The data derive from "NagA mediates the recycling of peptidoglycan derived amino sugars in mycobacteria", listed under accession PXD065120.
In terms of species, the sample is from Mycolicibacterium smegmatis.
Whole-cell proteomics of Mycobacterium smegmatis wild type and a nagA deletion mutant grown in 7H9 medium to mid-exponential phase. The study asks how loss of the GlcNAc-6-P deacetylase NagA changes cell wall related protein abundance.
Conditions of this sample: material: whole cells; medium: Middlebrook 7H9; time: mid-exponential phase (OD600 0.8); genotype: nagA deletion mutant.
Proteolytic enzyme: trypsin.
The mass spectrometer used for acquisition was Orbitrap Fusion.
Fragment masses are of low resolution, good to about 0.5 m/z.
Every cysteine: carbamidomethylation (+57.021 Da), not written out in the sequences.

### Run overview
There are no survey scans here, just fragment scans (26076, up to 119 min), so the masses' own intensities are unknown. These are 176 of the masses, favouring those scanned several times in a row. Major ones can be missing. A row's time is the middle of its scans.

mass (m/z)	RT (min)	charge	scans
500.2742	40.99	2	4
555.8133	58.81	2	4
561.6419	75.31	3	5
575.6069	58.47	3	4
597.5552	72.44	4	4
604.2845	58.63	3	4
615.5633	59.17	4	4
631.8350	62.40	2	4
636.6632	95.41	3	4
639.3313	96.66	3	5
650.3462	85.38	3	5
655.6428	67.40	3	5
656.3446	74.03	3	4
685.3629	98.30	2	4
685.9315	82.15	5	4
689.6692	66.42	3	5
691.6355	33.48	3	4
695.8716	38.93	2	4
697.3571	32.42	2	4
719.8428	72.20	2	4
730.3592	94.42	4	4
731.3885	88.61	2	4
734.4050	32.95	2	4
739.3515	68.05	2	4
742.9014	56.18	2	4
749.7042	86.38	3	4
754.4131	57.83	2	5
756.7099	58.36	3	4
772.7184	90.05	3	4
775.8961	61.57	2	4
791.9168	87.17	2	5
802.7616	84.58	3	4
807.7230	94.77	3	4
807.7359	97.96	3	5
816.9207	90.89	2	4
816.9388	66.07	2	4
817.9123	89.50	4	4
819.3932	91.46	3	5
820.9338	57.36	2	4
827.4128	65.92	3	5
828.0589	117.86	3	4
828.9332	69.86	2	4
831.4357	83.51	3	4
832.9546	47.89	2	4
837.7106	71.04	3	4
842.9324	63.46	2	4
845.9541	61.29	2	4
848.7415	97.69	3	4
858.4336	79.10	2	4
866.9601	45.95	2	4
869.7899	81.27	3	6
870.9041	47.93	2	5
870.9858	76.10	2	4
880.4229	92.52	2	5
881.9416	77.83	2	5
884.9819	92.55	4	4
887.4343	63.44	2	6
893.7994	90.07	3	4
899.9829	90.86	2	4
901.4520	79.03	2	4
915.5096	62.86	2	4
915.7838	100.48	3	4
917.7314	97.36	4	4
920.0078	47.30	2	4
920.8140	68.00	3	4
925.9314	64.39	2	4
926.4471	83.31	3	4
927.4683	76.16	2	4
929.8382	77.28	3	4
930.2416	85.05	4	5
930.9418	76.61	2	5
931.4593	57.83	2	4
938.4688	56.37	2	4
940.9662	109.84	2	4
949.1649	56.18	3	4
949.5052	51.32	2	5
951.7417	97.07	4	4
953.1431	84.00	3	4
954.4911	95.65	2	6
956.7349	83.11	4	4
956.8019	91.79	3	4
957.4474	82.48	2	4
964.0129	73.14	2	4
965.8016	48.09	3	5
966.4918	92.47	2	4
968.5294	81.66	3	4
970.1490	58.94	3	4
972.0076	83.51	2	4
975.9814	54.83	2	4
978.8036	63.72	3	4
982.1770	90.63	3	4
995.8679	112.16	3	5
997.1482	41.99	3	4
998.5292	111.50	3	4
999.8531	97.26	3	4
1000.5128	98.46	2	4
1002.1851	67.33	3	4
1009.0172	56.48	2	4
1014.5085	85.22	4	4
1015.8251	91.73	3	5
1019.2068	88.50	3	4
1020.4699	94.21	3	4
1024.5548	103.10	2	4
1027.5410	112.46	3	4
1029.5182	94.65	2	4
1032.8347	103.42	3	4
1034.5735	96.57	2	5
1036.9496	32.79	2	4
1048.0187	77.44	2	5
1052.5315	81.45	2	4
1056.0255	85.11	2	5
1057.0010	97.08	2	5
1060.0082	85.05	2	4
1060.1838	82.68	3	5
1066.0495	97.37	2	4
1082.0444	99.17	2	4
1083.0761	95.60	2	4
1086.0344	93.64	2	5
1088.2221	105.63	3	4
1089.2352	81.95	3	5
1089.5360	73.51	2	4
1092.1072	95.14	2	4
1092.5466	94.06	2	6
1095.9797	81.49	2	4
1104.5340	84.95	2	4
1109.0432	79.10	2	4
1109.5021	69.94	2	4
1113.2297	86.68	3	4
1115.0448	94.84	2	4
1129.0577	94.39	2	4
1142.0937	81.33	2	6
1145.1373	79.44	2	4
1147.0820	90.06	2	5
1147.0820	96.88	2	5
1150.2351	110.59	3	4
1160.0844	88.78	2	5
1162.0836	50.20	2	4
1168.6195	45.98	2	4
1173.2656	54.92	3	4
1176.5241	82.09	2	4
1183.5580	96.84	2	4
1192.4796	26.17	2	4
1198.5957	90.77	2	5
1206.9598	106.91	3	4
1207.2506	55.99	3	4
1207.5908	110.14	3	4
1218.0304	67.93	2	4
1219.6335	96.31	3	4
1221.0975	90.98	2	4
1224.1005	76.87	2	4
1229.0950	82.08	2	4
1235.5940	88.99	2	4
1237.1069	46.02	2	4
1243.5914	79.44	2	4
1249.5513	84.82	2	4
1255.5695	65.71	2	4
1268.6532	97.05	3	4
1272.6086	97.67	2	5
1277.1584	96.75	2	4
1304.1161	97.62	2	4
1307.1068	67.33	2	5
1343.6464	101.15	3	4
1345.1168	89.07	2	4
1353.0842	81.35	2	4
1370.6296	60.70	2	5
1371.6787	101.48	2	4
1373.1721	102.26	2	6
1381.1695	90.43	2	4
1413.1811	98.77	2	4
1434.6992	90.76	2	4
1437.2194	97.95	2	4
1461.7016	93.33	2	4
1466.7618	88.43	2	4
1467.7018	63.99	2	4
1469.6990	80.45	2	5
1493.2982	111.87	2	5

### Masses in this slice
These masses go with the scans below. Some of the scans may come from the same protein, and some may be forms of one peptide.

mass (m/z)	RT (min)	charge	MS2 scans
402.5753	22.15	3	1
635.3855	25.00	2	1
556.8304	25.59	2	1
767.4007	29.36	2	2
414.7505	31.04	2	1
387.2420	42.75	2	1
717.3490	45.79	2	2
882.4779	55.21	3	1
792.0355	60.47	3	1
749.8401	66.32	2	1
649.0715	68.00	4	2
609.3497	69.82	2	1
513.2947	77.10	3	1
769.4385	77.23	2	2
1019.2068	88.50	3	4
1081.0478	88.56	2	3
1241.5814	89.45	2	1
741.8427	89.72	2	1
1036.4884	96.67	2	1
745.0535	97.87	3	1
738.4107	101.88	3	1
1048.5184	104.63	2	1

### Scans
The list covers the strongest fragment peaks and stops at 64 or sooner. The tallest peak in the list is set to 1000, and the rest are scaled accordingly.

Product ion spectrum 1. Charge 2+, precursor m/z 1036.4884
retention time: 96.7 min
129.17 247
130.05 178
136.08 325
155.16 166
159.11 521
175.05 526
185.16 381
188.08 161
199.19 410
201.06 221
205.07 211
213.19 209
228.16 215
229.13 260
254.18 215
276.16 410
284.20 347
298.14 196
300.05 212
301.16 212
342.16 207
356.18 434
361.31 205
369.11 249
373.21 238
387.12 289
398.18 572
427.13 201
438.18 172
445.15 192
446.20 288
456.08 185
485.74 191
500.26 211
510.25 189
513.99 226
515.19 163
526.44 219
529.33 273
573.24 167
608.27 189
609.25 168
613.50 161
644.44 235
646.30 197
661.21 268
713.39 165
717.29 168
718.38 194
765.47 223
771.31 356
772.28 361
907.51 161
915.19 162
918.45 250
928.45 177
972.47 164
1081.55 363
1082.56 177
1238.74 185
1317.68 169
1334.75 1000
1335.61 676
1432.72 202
Matched peaks:
175.05 → y1 +R
771.31 → y7
918.45 → y8 +F
1081.55 → y9 +Y
1334.75 → y12 +PGV
205.07 → b2 +GM(+15.99)
276.16 → b3 +A
510.25 → b5 +FS
228.16 → y2-H2O
229.13 → y2-NH3
1317.68 → y12-NH3
136.08 → immonium Y
159.11 → immonium W
1082.56 → y9 iso1
1335.61 → y12 iso1
Suggested sequence: GM(+15.99)AFSVEPGVYFPGQWGAR
P(correct): 99%
Source protein: Dipeptidase pepE (pepE, I7GCC9)

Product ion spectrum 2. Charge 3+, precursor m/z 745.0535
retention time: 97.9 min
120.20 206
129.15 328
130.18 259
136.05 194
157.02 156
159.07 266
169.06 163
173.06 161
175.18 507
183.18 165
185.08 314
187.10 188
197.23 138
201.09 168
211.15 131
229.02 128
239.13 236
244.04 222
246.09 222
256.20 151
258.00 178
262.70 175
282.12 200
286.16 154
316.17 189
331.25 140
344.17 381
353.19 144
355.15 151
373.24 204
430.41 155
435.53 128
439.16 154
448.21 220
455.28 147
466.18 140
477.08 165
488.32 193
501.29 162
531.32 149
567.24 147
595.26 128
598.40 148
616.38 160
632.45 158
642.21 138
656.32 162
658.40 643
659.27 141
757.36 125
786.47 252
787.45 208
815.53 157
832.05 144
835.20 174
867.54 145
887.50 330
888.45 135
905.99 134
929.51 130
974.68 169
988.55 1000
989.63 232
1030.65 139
Matched peaks:
175.18 → y1 +R
373.24 → y3 +VV
187.10 → y3++
488.32 → y4 +D
658.40 → y6 +GL
786.47 → y7 +Q
887.50 → y8 +T
988.55 → y9 +T
256.20 → y2-H2O
120.20 → immonium F
659.27 → y6 iso1
888.45 → y8 iso1
989.63 → y9 iso1
Suggested sequence: SSSPALAAAFADGVTTQGLDVVR
P(correct): 90%
Source protein: Phosphomannomutase/phosphoglucomutase (MSMEG_1834, A0QTG6)

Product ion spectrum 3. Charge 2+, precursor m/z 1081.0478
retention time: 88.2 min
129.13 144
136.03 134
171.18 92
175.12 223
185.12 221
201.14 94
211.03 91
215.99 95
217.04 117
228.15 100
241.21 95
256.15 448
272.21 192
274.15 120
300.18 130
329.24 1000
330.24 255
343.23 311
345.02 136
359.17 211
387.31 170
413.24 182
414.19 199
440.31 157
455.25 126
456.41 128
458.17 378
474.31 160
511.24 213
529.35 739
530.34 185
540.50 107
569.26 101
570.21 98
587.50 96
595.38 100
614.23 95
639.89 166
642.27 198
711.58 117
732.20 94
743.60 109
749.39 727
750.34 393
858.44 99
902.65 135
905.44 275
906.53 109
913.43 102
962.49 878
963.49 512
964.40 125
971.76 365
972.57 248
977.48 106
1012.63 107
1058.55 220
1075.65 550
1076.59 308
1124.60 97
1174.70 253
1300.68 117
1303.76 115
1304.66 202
Matched peaks:
175.12 → y1 +R
272.21 → y2 +P
329.24 → y3 +G
749.39 → y7
905.44 → y9 +GV
962.49 → y10 +G
1075.65 → y11 +I
1174.70 → y12 +V
1303.76 → y13 +E
217.04 → b2 +DT
274.15 → b3 +G
387.31 → b4 +L
458.17 → b5 +A
529.35 → b6 +A
642.27 → b7 +I
858.44 → b9 +SE
256.15 → b3-H2O
440.31 → b5-H2O
511.24 → b6-H2O
359.17 → a4
1058.55 → y11-NH3 or a11
530.34 → b6 iso1
750.34 → y7 iso1
906.53 → y9 iso1
963.49 → y10 iso1
1076.59 → y11 iso1
Suggested sequence: DTGLAAISEEVIGGVPAHDGPR
P(correct): 99%
Source protein: Phosphomannomutase/phosphoglucomutase (MSMEG_1834, A0QTG6)

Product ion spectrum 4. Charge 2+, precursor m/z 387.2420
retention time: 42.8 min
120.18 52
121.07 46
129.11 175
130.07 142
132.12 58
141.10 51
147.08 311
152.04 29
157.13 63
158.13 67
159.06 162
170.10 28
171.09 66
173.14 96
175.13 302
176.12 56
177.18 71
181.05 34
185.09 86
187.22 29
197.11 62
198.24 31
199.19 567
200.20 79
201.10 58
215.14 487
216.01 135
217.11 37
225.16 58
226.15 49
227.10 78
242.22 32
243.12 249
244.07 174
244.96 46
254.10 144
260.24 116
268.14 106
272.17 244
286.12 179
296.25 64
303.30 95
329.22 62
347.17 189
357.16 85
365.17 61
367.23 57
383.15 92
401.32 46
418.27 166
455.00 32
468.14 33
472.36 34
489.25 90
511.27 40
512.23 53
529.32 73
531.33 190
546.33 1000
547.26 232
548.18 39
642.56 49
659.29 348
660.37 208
Matched peaks:
147.08 → y1 +K
260.24 → y2 +L
347.17 → y3 +S
418.27 → y4 +A
531.33 → y5 +L
660.37 → y6 +E
243.12 → b2 +LE
129.11 → y1-H2O
242.22 → y2-H2O
329.22 → y3-H2O
401.32 → y4-NH3
225.16 → b2-H2O
215.14 → a2
Suggested sequence: LELASLK
P(correct): 99%
Source protein: Dipeptidase pepE (pepE, I7GCC9)

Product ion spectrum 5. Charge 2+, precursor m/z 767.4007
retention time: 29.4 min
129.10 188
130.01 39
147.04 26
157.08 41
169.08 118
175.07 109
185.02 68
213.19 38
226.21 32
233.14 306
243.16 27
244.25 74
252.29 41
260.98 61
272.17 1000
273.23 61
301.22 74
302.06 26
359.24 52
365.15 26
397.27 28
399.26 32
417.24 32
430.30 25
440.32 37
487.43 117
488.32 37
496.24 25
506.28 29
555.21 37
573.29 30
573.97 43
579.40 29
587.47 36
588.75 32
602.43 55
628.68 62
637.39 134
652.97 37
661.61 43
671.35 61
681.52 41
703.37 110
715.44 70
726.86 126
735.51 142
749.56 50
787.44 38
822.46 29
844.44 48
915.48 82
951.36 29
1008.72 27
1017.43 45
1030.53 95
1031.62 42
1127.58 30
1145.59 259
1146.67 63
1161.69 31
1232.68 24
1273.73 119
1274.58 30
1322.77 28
Matched peaks:
147.04 → y1 +K
487.43 → y4 +ALR
602.43 → y5 +D
715.44 → y6 +I
844.44 → y7 +E
915.48 → y8 +A
1030.53 → y9 +D
1145.59 → y10 +D
573.29 → y10++
1273.73 → y11 +K
637.39 → y11++
129.10 → y1-H2O
399.26 → y3-NH3
1127.58 → y10-H2O
243.16 → b2-H2O
233.14 → a2
488.32 → y4 iso1
1031.62 → y9 iso1
1146.67 → y10 iso1
1274.58 → y11 iso1
Suggested sequence: M(+15.99)IKDDAEIDALRK
P(correct): 99%
Source protein: Dipeptidase pepE (pepE, I7GCC9)

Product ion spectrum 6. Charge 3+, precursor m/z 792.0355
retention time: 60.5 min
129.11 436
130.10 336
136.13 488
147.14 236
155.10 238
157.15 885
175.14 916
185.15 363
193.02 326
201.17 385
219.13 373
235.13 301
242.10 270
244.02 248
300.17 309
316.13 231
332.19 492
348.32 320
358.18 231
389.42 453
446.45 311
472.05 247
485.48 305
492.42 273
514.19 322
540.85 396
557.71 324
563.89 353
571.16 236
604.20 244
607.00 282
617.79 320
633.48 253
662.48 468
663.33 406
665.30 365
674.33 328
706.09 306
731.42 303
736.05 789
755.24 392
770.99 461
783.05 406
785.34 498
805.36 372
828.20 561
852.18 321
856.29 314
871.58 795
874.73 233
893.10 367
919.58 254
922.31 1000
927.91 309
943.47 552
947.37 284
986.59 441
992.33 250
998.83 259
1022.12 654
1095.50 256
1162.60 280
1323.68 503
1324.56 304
Matched peaks:
175.14 → y1 +R
785.34 → y5
856.29 → y6 +A
943.47 → y7 +S
1323.68 → y11
662.48 → y11++
736.05 → y12++ +F
828.20 → y14++ +AI
871.58 → y15++ +S
922.31 → y16++ +T
986.59 → y17++ +E
1022.12 → y18++ +A
1095.50 → y19++ +M(+15.99)
185.15 → b2 +AL
332.19 → b3 +M(+15.99)
157.15 → a2 or y1-H2O
633.48 → b6 or y10++
136.13 → immonium Y
1324.56 → y11 iso1
Suggested sequence: ALM(+15.99)AETSAIFGGEHSAHYYFR
P(correct): 99%
Source protein: Phosphomannomutase/phosphoglucomutase (MSMEG_1834, A0QTG6)

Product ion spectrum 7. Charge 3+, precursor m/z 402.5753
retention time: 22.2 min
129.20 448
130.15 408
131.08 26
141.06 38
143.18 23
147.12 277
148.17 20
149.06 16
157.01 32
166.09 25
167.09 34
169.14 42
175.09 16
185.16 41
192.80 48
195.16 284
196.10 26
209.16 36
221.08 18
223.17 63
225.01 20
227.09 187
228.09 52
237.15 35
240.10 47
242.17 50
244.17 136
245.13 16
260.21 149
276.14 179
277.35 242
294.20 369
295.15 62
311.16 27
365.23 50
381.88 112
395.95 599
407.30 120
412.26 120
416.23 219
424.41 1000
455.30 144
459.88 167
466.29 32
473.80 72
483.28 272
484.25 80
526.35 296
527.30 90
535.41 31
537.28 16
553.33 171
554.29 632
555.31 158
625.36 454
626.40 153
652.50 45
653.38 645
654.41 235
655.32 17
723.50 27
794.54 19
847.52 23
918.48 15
Matched peaks:
147.12 → y1 +K
260.21 → y2 +I
416.23 → y4 +GV
553.33 → y5 +H
652.50 → y6 +V
723.50 → y7 +A
794.54 → y8 +A
244.17 → b2 +SR
412.26 → b4 +PA
483.28 → b5 +A
554.29 → b6 +A
653.38 → b7 +V
395.95 → b8++ +H
847.52 → b9 +G
424.41 → b9++
473.80 → b10++ +V
129.20 → y1-H2O
535.41 → y5-H2O
227.09 → b2-NH3
466.29 → b5-NH3
455.30 → a5
484.25 → b5 iso1
555.31 → b6 iso1
654.41 → b7 iso1
Suggested sequence: SRPAAAVHGVIK
P(correct): 99%
Source protein: Phosphomannomutase/phosphoglucomutase (MSMEG_1834, A0QTG6)

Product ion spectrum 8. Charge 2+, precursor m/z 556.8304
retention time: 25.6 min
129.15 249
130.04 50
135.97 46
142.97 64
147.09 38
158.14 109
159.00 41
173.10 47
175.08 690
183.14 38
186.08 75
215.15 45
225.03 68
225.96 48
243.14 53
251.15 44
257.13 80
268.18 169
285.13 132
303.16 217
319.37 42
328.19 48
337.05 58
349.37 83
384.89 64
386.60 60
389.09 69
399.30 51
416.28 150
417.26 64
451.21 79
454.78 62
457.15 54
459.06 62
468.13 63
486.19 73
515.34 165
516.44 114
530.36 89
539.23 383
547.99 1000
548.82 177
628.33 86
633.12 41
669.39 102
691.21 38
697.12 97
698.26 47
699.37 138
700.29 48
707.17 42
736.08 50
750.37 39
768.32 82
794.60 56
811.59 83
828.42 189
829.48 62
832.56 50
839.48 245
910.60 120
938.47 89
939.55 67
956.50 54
Matched peaks:
175.08 → y1 +R
416.28 → y4 +AAV
515.34 → y5 +V
628.33 → y6 +I
699.37 → y7 +A
828.42 → y8 +E
285.13 → b2 +QR
349.37 → b6++
768.32 → b7 +A
839.48 → b8 +A
938.47 → b9 +V
328.19 → y3-NH3
268.18 → b2-NH3
468.13 → b4-NH3
750.37 → b7-H2O
457.15 → a4
257.13 → a2 or y2-NH3
547.99 → parent-H2O++
700.29 → y7 iso1
829.48 → y8 iso1
939.55 → b9 iso1
Suggested sequence: QREAIVAAVR
P(correct): 99%
Source protein: TetR-family transcriptional regulator (MSMEI_0981, I7FZQ1)

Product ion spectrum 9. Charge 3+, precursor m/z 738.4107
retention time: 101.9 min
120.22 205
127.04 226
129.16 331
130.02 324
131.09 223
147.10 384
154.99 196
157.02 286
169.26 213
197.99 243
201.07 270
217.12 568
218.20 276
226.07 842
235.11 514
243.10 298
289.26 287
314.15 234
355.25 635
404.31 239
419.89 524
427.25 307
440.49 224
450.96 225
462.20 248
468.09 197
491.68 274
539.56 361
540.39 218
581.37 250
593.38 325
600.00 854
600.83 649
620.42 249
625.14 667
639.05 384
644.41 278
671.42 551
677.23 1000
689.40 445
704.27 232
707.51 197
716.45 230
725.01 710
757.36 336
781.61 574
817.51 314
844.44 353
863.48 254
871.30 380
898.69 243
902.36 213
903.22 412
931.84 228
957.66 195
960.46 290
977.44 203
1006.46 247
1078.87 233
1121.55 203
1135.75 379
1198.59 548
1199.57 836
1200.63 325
Matched peaks:
147.10 → y1 +K
289.26 → y3 +AA
404.31 → y4 +D
844.44 → y8
491.68 → y9++ +H
625.14 → y12++ +LGP
689.40 → y13++ +E
725.01 → y14++ +A
781.61 → y15++ +L
129.16 → y1-H2O
957.66 → y18-H2O++
1078.87 → y10 or b10
1135.75 → y11 or b11
Suggested sequence: LAPQELLAELGPHVEVIDAAK
P(correct): 99%
Source protein: Multifunctional enzyme siroheme synthase Cysg (cysG, I7G8X9)

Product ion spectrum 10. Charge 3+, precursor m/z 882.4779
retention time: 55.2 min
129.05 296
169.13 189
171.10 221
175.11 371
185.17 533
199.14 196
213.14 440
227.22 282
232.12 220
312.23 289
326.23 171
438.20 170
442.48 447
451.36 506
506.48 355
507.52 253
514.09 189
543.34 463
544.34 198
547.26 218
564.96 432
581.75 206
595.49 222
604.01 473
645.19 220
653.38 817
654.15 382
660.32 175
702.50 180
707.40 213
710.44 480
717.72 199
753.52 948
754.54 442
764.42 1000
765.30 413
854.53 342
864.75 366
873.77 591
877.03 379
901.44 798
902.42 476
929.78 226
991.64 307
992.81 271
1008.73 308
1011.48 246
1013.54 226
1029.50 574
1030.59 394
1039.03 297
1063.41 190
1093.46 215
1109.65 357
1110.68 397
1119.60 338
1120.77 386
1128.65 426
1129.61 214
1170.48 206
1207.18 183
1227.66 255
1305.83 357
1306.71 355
Matched peaks:
175.11 → y1 +R
707.40 → y6
764.42 → y7 +G
901.44 → y8 +H
451.36 → y8++
1029.50 → y9 +Q
1128.65 → y10 +V
564.96 → y10++
1227.66 → y11 +V
877.03 → y16++
1039.03 → y19++ +RPA
213.14 → b2 +VL
326.23 → b3 +L
1109.65 → b11
604.01 → b12++ +P
1305.83 → b13 +V
653.38 → b13++
185.17 → a2
1011.48 → y9-H2O or b20-H2O++
765.30 → y7 iso1
902.42 → y8 iso1
1030.59 → y9 iso1
1129.61 → y10 iso1
1306.71 → b13 iso1
Suggested sequence: VLLEGGRPADTPVLVVQHGTTMAQR
P(correct): 99%
Source protein: Multifunctional enzyme siroheme synthase Cysg (cysG, I7G8X9)

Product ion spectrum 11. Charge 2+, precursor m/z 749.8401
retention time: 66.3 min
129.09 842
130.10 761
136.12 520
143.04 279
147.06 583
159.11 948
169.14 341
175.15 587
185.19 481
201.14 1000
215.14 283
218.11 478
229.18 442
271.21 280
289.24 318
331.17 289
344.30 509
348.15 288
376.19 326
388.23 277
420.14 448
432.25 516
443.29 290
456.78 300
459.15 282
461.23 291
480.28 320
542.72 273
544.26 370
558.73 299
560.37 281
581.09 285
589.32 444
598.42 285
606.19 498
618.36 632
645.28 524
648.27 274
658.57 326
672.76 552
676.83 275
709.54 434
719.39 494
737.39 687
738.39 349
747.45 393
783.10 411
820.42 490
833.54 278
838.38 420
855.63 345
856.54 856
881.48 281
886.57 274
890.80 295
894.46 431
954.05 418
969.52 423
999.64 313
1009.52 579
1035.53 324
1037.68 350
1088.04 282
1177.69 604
Matched peaks:
147.06 → y1 +K
218.11 → y2 +A
331.17 → y3 +I
432.25 → y4 +T
618.36 → y6 +DA
747.45 → y7 +E
894.46 → y8 +F
1009.52 → y9 +D
229.18 → b2 +DI
376.19 → b3 +M(+15.99)
881.48 → b7
129.09 → y1-H2O
201.14 → a2
348.15 → a3
Suggested sequence: DIM(+15.99)NDFEDATIAK
P(correct): 99%
Source protein: TetR-family transcriptional regulator (MSMEI_0981, I7FZQ1)

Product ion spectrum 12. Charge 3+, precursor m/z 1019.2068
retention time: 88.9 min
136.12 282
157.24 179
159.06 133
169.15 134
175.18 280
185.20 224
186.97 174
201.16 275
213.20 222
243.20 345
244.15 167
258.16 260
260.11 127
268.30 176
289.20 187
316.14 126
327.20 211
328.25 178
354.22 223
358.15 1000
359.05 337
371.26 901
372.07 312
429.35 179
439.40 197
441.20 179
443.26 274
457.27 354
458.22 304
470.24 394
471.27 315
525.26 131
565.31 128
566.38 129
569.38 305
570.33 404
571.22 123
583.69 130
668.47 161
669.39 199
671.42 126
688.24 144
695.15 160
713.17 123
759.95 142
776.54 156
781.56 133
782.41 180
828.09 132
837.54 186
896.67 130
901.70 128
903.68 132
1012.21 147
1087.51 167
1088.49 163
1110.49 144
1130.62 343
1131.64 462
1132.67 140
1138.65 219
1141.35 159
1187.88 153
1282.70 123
Matched peaks:
175.18 → y1 +R
371.26 → y3 +PV
470.24 → y4 +V
569.38 → y5 +V
668.47 → y6 +V
781.56 → y7 +L
896.67 → y8 +D
1130.62 → y10 +PH
243.20 → b2 +IE
358.15 → b3 +D
570.33 → b5 +IV
782.41 → b7 +IV
1012.21 → b19++
354.22 → y3-NH3
828.09 → y15-H2O++
776.54 → b15-H2O++
443.26 → a4
359.05 → b3 iso1
372.07 → y3 iso1
571.22 → b5 iso1
Suggested sequence: IEDIVIVTEDGAQSVNNQPHDLVVVPVR
P(correct): 99%
Source protein: Dipeptidase pepE (pepE, I7GCC9)

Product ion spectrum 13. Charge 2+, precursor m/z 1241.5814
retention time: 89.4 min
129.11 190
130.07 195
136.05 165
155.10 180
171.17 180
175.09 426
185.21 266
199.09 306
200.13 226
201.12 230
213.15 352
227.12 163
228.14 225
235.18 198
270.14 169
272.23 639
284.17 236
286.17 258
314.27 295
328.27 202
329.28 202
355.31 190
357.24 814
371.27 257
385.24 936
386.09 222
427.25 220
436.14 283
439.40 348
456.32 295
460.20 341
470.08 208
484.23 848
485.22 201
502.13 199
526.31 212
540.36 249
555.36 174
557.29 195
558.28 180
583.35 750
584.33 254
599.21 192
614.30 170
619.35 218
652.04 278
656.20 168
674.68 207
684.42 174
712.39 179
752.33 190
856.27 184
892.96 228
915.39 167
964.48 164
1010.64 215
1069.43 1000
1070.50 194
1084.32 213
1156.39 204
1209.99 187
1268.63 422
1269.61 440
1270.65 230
Matched peaks:
175.09 → y1 +R
436.14 → y3 +CT
752.33 → y6 +NSD
915.39 → y7 +Y
1069.43 → y9 +PG
272.23 → b3 +VGD
385.24 → b4 +I
484.23 → b5 +V
583.35 → b6 +V
129.11 → a2
357.24 → a4
456.32 → a5
555.36 → a6
136.05 → immonium Y
386.09 → b4 iso1
485.22 → b5 iso1
584.33 → b6 iso1
1070.50 → y9 iso1
Suggested sequence: VGDIVVVDIGGPYEPGYNSDCTR
P(correct): 90%
Source protein: Dipeptidase pepE (pepE, I7GCC9)

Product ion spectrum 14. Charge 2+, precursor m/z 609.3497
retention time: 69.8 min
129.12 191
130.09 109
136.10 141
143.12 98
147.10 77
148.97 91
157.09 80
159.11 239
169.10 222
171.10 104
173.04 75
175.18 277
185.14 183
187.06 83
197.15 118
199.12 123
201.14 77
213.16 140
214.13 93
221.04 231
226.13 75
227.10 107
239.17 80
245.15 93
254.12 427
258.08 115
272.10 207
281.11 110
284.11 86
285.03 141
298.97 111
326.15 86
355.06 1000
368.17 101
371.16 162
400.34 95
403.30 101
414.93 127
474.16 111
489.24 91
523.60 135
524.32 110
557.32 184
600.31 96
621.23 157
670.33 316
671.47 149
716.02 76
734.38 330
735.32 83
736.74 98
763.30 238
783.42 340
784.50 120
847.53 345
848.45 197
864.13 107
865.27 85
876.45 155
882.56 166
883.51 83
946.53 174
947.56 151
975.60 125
Matched peaks:
175.18 → y1 +R
403.30 → y3 +VE
474.16 → y4 +A
621.23 → y5 +M(+15.99)
734.38 → y6 +L
847.53 → y7 +L
946.53 → y8 +V
159.11 → b2 +GT
272.10 → b3 +I
371.16 → b4 +V
157.09 → y1-H2O
254.12 → b3-H2O
600.31 → parent-H2O++
735.32 → y6 iso1
848.45 → y7 iso1
Suggested sequence: GTIVLLM(+15.99)AVER
P(correct): 99%
Source protein: Multifunctional enzyme siroheme synthase Cysg (cysG, I7G8X9)

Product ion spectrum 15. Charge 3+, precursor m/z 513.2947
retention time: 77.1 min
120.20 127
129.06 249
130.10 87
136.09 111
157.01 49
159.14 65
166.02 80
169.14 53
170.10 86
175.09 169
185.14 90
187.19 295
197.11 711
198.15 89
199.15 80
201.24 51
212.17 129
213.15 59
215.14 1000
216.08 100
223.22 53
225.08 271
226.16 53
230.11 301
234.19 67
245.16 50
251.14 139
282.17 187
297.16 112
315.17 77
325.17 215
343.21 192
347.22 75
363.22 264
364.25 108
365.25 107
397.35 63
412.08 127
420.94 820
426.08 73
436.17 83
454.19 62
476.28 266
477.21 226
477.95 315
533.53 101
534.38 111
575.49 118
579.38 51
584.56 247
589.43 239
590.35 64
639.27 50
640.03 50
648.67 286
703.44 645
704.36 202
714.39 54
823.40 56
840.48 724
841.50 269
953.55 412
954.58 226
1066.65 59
Matched peaks:
175.09 → y1 +R
363.22 → y3 +TS
476.28 → y4 +I
589.43 → y5 +L
703.44 → y6 +N
840.48 → y7 +H
420.94 → y7++
953.55 → y8 +I
1066.65 → y9 +I
584.56 → y10++ +T
648.67 → y12++ +GA
245.16 → y2-NH3
575.49 → y10-H2O++
225.08 → b2-H2O
282.17 → b3-H2O
454.19 → b5-H2O
579.38 → b11-H2O++
215.14 → a2
343.21 → a4
590.35 → y5 iso1
704.36 → y6 iso1
841.50 → y7 iso1
954.58 → y8 iso1
Suggested sequence: EIGATIIHNLITSR
P(correct): 99%
Source protein: Phosphomannomutase/phosphoglucomutase (MSMEG_1834, A0QTG6)

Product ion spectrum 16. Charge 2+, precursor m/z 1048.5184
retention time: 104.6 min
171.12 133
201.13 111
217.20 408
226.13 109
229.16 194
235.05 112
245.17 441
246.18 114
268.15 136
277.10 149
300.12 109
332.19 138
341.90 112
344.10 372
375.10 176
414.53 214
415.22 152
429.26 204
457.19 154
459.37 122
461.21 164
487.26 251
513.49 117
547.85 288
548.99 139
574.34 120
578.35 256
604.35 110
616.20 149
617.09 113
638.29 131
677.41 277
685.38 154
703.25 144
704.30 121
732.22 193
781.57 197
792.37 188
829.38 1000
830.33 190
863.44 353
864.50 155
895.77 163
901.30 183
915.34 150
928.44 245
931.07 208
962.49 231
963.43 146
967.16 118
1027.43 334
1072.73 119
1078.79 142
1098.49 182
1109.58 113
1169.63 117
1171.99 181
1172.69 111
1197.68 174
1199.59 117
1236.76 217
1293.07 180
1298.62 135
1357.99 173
Matched peaks:
246.18 → y2 +AR
578.35 → y6
677.41 → y7 +V
792.37 → y8 +D
863.44 → y9 +A
962.49 → y10 +V
1109.58 → y11 +F
171.12 → b2 +GL
229.16 → y2-NH3
638.29 → b7-H2O
864.50 → y9 iso1
963.43 → y10 iso1
Suggested sequence: GLVGSELDESFVADVGGAFAR
P(correct): 90%
Source protein: Phosphomannomutase/phosphoglucomutase (MSMEG_1834, A0QTG6)

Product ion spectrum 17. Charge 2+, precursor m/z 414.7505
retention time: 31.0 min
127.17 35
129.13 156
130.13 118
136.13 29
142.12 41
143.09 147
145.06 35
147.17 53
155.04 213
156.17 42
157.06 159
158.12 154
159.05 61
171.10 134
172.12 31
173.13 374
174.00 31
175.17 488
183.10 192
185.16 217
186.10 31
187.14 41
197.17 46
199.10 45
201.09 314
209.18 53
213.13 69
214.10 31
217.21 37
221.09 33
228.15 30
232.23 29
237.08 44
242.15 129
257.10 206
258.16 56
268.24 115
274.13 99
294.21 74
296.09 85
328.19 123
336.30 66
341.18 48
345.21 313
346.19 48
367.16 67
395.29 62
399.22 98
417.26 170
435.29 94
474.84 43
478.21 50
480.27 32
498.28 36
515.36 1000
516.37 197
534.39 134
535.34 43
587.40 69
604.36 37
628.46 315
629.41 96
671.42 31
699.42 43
Compared with scan 8, the neutral mass is about 284.16 Da lighter. The peaks in common include scan 8's y1, y5, y6 and y7.
Matched peaks:
175.17 → y1 +R
274.13 → y2 +V
345.21 → y3 +A
515.36 → y5 +VA
628.46 → y6 +I
699.42 → y7 +A
201.09 → b2 +EA
157.06 → y1-H2O
257.10 → y2-NH3
328.19 → y3-NH3
399.22 → y4-NH3
498.28 → y5-NH3
183.10 → b2-H2O
296.09 → b3-H2O
395.29 → b4-H2O
173.13 → a2
516.37 → y5 iso1
629.41 → y6 iso1
Suggested sequence: EAIVAAVR
P(correct): 99%
Source protein: TetR-family transcriptional regulator (MSMEI_0981, I7FZQ1)

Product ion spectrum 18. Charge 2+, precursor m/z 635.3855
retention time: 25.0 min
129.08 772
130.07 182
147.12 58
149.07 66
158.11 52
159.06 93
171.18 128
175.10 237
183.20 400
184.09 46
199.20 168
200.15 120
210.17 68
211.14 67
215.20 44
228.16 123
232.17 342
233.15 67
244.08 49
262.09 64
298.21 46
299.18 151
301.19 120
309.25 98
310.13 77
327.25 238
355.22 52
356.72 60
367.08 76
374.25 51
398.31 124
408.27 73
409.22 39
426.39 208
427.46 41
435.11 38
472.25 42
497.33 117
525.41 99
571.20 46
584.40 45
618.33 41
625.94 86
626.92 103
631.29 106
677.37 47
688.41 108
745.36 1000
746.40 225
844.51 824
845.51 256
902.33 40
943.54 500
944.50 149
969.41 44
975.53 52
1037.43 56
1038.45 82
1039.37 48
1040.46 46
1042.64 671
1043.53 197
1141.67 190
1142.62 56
Matched peaks:
175.10 → y1 +R
374.25 → y3 +AQ
631.29 → y6 +GTV
688.41 → y7 +G
745.36 → y8 +G
844.51 → y9 +V
943.54 → y10 +V
472.25 → y10++
1042.64 → y11 +V
1141.67 → y12 +V
228.16 → b2 +KV
327.25 → b3 +V
426.39 → b4 +V
525.41 → b5 +V
158.11 → y1-NH3
210.17 → b2-H2O
309.25 → b3-H2O
408.27 → b4-H2O
299.18 → a3
398.31 → a4
497.33 → a5
427.46 → b4 iso1
746.40 → y8 iso1
845.51 → y9 iso1
944.50 → y10 iso1
1043.53 → y11 iso1
1142.62 → y12 iso1
Suggested sequence: KVVVVGGGTVAQR
P(correct): 99%
Source protein: Multifunctional enzyme siroheme synthase Cysg (cysG, I7G8X9)

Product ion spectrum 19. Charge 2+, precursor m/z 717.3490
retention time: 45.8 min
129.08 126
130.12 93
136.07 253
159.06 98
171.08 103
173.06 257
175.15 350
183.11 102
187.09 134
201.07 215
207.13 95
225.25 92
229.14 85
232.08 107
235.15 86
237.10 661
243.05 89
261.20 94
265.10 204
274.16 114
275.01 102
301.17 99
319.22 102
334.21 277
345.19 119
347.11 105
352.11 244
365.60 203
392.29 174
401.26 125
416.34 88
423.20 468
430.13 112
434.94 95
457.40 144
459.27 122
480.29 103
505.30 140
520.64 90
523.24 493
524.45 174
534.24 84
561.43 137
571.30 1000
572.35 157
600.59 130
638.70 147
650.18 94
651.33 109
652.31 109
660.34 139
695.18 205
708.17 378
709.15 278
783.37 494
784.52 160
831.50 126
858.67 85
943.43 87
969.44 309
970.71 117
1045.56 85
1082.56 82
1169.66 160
Matched peaks:
175.15 → y1 +R
345.19 → y3 +VA
571.30 → y5 +PE
783.37 → y7 +PD
392.29 → y7++
969.44 → y9 +GE
1082.56 → y10 +I
1169.66 → y11 +S
265.10 → b2 +TY
352.11 → b3 +S
651.33 → b6 +IGE
229.14 → y2-NH3
334.21 → b3-H2O
237.10 → a2
708.17 → parent-H2O++
136.07 → immonium Y
572.35 → y5 iso1
784.52 → y7 iso1
Suggested sequence: TYSIGEPDPEVAR
P(correct): 99%
Source protein: Dipeptidase pepE (pepE, I7GCC9)

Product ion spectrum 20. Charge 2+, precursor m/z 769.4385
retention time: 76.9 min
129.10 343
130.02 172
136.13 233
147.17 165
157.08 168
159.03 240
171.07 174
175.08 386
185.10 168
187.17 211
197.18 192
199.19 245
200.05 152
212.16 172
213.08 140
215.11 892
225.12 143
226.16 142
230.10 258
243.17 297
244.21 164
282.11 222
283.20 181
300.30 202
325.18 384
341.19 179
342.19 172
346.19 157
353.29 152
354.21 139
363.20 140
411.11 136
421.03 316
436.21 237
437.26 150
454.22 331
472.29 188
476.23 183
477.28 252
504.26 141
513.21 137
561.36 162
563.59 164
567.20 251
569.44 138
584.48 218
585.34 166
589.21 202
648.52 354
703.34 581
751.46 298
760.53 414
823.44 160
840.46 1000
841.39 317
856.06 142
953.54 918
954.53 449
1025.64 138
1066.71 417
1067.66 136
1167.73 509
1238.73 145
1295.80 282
Same neutral mass as scan 15, at another charge and at about the same time. Shared peaks include that scan's y4, y6, y7, y7++, y8, y9, y10++ and y12++.
Matched peaks:
175.08 → y1 +R
363.20 → y3 +TS
476.23 → y4 +I
703.34 → y6 +NL
840.46 → y7 +H
421.03 → y7++
953.54 → y8 +I
477.28 → y8++
1066.71 → y9 +I
1167.73 → y10 +T
584.48 → y10++
1238.73 → y11 +A
1295.80 → y12 +G
648.52 → y12++
243.17 → b2 +EI
300.30 → b3 +G
472.29 → b5 +AT
585.34 → b6 +I
157.08 → y1-H2O
346.19 → y3-NH3
823.44 → y7-NH3
225.12 → b2-H2O
282.11 → b3-H2O
353.29 → b4-H2O
454.22 → b5-H2O
215.11 → a2
760.53 → parent-H2O++
841.39 → y7 iso1
954.53 → y8 iso1
1067.66 → y9 iso1
Suggested sequence: EIGATIIHNLITSR
P(correct): 99%
Source protein: Phosphomannomutase/phosphoglucomutase (MSMEG_1834, A0QTG6)

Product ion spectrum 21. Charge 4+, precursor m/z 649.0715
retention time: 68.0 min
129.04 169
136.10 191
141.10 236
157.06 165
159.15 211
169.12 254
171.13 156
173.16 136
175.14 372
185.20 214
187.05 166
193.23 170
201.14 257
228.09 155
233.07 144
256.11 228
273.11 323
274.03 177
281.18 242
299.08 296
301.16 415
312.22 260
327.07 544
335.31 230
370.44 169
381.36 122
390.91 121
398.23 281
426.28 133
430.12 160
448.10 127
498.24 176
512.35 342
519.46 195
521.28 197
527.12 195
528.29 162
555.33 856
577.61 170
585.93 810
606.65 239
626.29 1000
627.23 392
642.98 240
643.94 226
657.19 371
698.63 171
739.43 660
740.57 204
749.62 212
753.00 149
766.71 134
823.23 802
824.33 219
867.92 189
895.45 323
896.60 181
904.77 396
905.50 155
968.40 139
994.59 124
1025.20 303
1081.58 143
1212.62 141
Matched peaks:
175.14 → y1 +R
312.22 → y2 +H
498.24 → y4 +GE
555.33 → y5 +G
626.29 → y6 +A
739.43 → y7 +L
370.44 → y7++
895.45 → y9 +GV
994.59 → y10 +V
1081.58 → y11 +S
1025.20 → y20++
187.05 → b2 +EG
169.12 → b2-H2O
256.11 → b3-H2O
327.07 → b4-H2O
426.28 → b5-H2O
159.15 → a2
627.23 → y6 iso1
740.57 → y7 iso1
896.60 → y9 iso1
Suggested sequence: EGSAVTPATFEHDGLSVGVLAGGEHR
P(correct): 99%
Source protein: Multifunctional enzyme siroheme synthase Cysg (cysG, I7G8X9)

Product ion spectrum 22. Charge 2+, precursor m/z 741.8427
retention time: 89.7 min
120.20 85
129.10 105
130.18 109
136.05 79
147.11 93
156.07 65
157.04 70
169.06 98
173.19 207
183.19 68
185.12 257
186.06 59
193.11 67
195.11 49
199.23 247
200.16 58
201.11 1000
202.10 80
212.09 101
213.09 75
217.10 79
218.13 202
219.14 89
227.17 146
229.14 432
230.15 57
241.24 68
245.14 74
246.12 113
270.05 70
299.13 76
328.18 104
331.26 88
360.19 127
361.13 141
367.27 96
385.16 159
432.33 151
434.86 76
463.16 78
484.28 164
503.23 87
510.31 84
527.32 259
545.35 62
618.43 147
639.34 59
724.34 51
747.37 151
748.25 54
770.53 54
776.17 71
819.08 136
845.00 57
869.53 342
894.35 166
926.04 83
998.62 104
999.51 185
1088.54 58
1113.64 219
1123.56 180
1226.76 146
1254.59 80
Relative to scan 11, this peptide measures about 15.99 Da lighter. Recurring here: scan 11's b2, y1, y2, y3, y4, y6, y7 and y8. Moved by the same mass: scan 11's b3 to 360.19.
Matched peaks:
147.11 → y1 +K
218.13 → y2 +A
331.26 → y3 +I
432.33 → y4 +T
503.23 → y5 +A
618.43 → y6 +D
747.37 → y7 +E
894.35 → y8 +F
1123.56 → y10 +ND
1254.59 → y11 +M
229.14 → b2 +DI
360.19 → b3 +M
129.10 → y1-H2O
130.18 → y1-NH3
212.09 → b2-NH3
201.11 → a2
120.20 → immonium F
748.25 → y7 iso1
Suggested sequence: DIMNDFEDATIAK
P(correct): 99%
Source protein: TetR-family transcriptional regulator (MSMEI_0981, I7FZQ1)

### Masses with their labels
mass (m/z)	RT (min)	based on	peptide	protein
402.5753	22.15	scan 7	SRPAAAVHGVIK	Phosphomannomutase/phosphoglucomutase (A0QTG6)
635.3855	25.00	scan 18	KVVVVGGGTVAQR	cysG
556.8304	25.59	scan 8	QREAIVAAVR	TetR-family transcriptional regulator (I7FZQ1)
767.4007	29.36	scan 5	M(+15.99)IKDDAEIDALRK	pepE
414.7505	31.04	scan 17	EAIVAAVR	TetR-family transcriptional regulator (I7FZQ1)
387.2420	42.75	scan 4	LELASLK	pepE
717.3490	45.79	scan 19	TYSIGEPDPEVAR	pepE
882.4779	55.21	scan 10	VLLEGGRPADTPVLVVQHGTTMAQR	cysG
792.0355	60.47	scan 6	ALM(+15.99)AETSAIFGGEHSAHYYFR	Phosphomannomutase/phosphoglucomutase (A0QTG6)
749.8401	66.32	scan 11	DIM(+15.99)NDFEDATIAK	TetR-family transcriptional regulator (I7FZQ1)
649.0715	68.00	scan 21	EGSAVTPATFEHDGLSVGVLAGGEHR	cysG
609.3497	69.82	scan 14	GTIVLLM(+15.99)AVER	cysG
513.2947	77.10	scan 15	EIGATIIHNLITSR	Phosphomannomutase/phosphoglucomutase (A0QTG6)
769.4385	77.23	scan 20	EIGATIIHNLITSR	Phosphomannomutase/phosphoglucomutase (A0QTG6)
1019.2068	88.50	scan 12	IEDIVIVTEDGAQSVNNQPHDLVVVPVR	pepE
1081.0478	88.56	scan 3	DTGLAAISEEVIGGVPAHDGPR	Phosphomannomutase/phosphoglucomutase (A0QTG6)
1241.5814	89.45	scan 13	VGDIVVVDIGGPYEPGYNSDCTR	pepE
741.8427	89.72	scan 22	DIMNDFEDATIAK	TetR-family transcriptional regulator (I7FZQ1)
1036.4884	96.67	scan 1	GM(+15.99)AFSVEPGVYFPGQWGAR	pepE
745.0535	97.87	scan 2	SSSPALAAAFADGVTTQGLDVVR	Phosphomannomutase/phosphoglucomutase (A0QTG6)
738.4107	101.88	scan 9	LAPQELLAELGPHVEVIDAAK	cysG
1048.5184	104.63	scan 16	GLVGSELDESFVADVGGAFAR	Phosphomannomutase/phosphoglucomutase (A0QTG6)

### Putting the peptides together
- Scans 1, 4, 5, 12, 13 and 19: 6 peptides of Dipeptidase pepE (pepE, I7GCC9). These scans cover residues 70-76, 145-157, 223-258 and 329-375 of its 375 residues.
- Scans 2, 3, 6, 7, 15, 16 and 20: 6 peptides of Phosphomannomutase/phosphoglucomutase (MSMEG_1834, A0QTG6). These scans cover residues 2-13, 19-39, 57-79, 127-148, 279-292 and 317-337 of its 472 residues.
- Scans 8, 11, 17 and 22: 3 peptides of TetR-family transcriptional regulator (MSMEI_0981, I7FZQ1). These scans cover residues 35-44 and 146-158 of its 225 residues.
- Scans 9, 10, 14, 18 and 21: 5 peptides of Multifunctional enzyme siroheme synthase Cysg (cysG, I7G8X9). These scans cover residues 16-28, 111-136, 198-218, 327-337 and 344-368 of its 402 residues.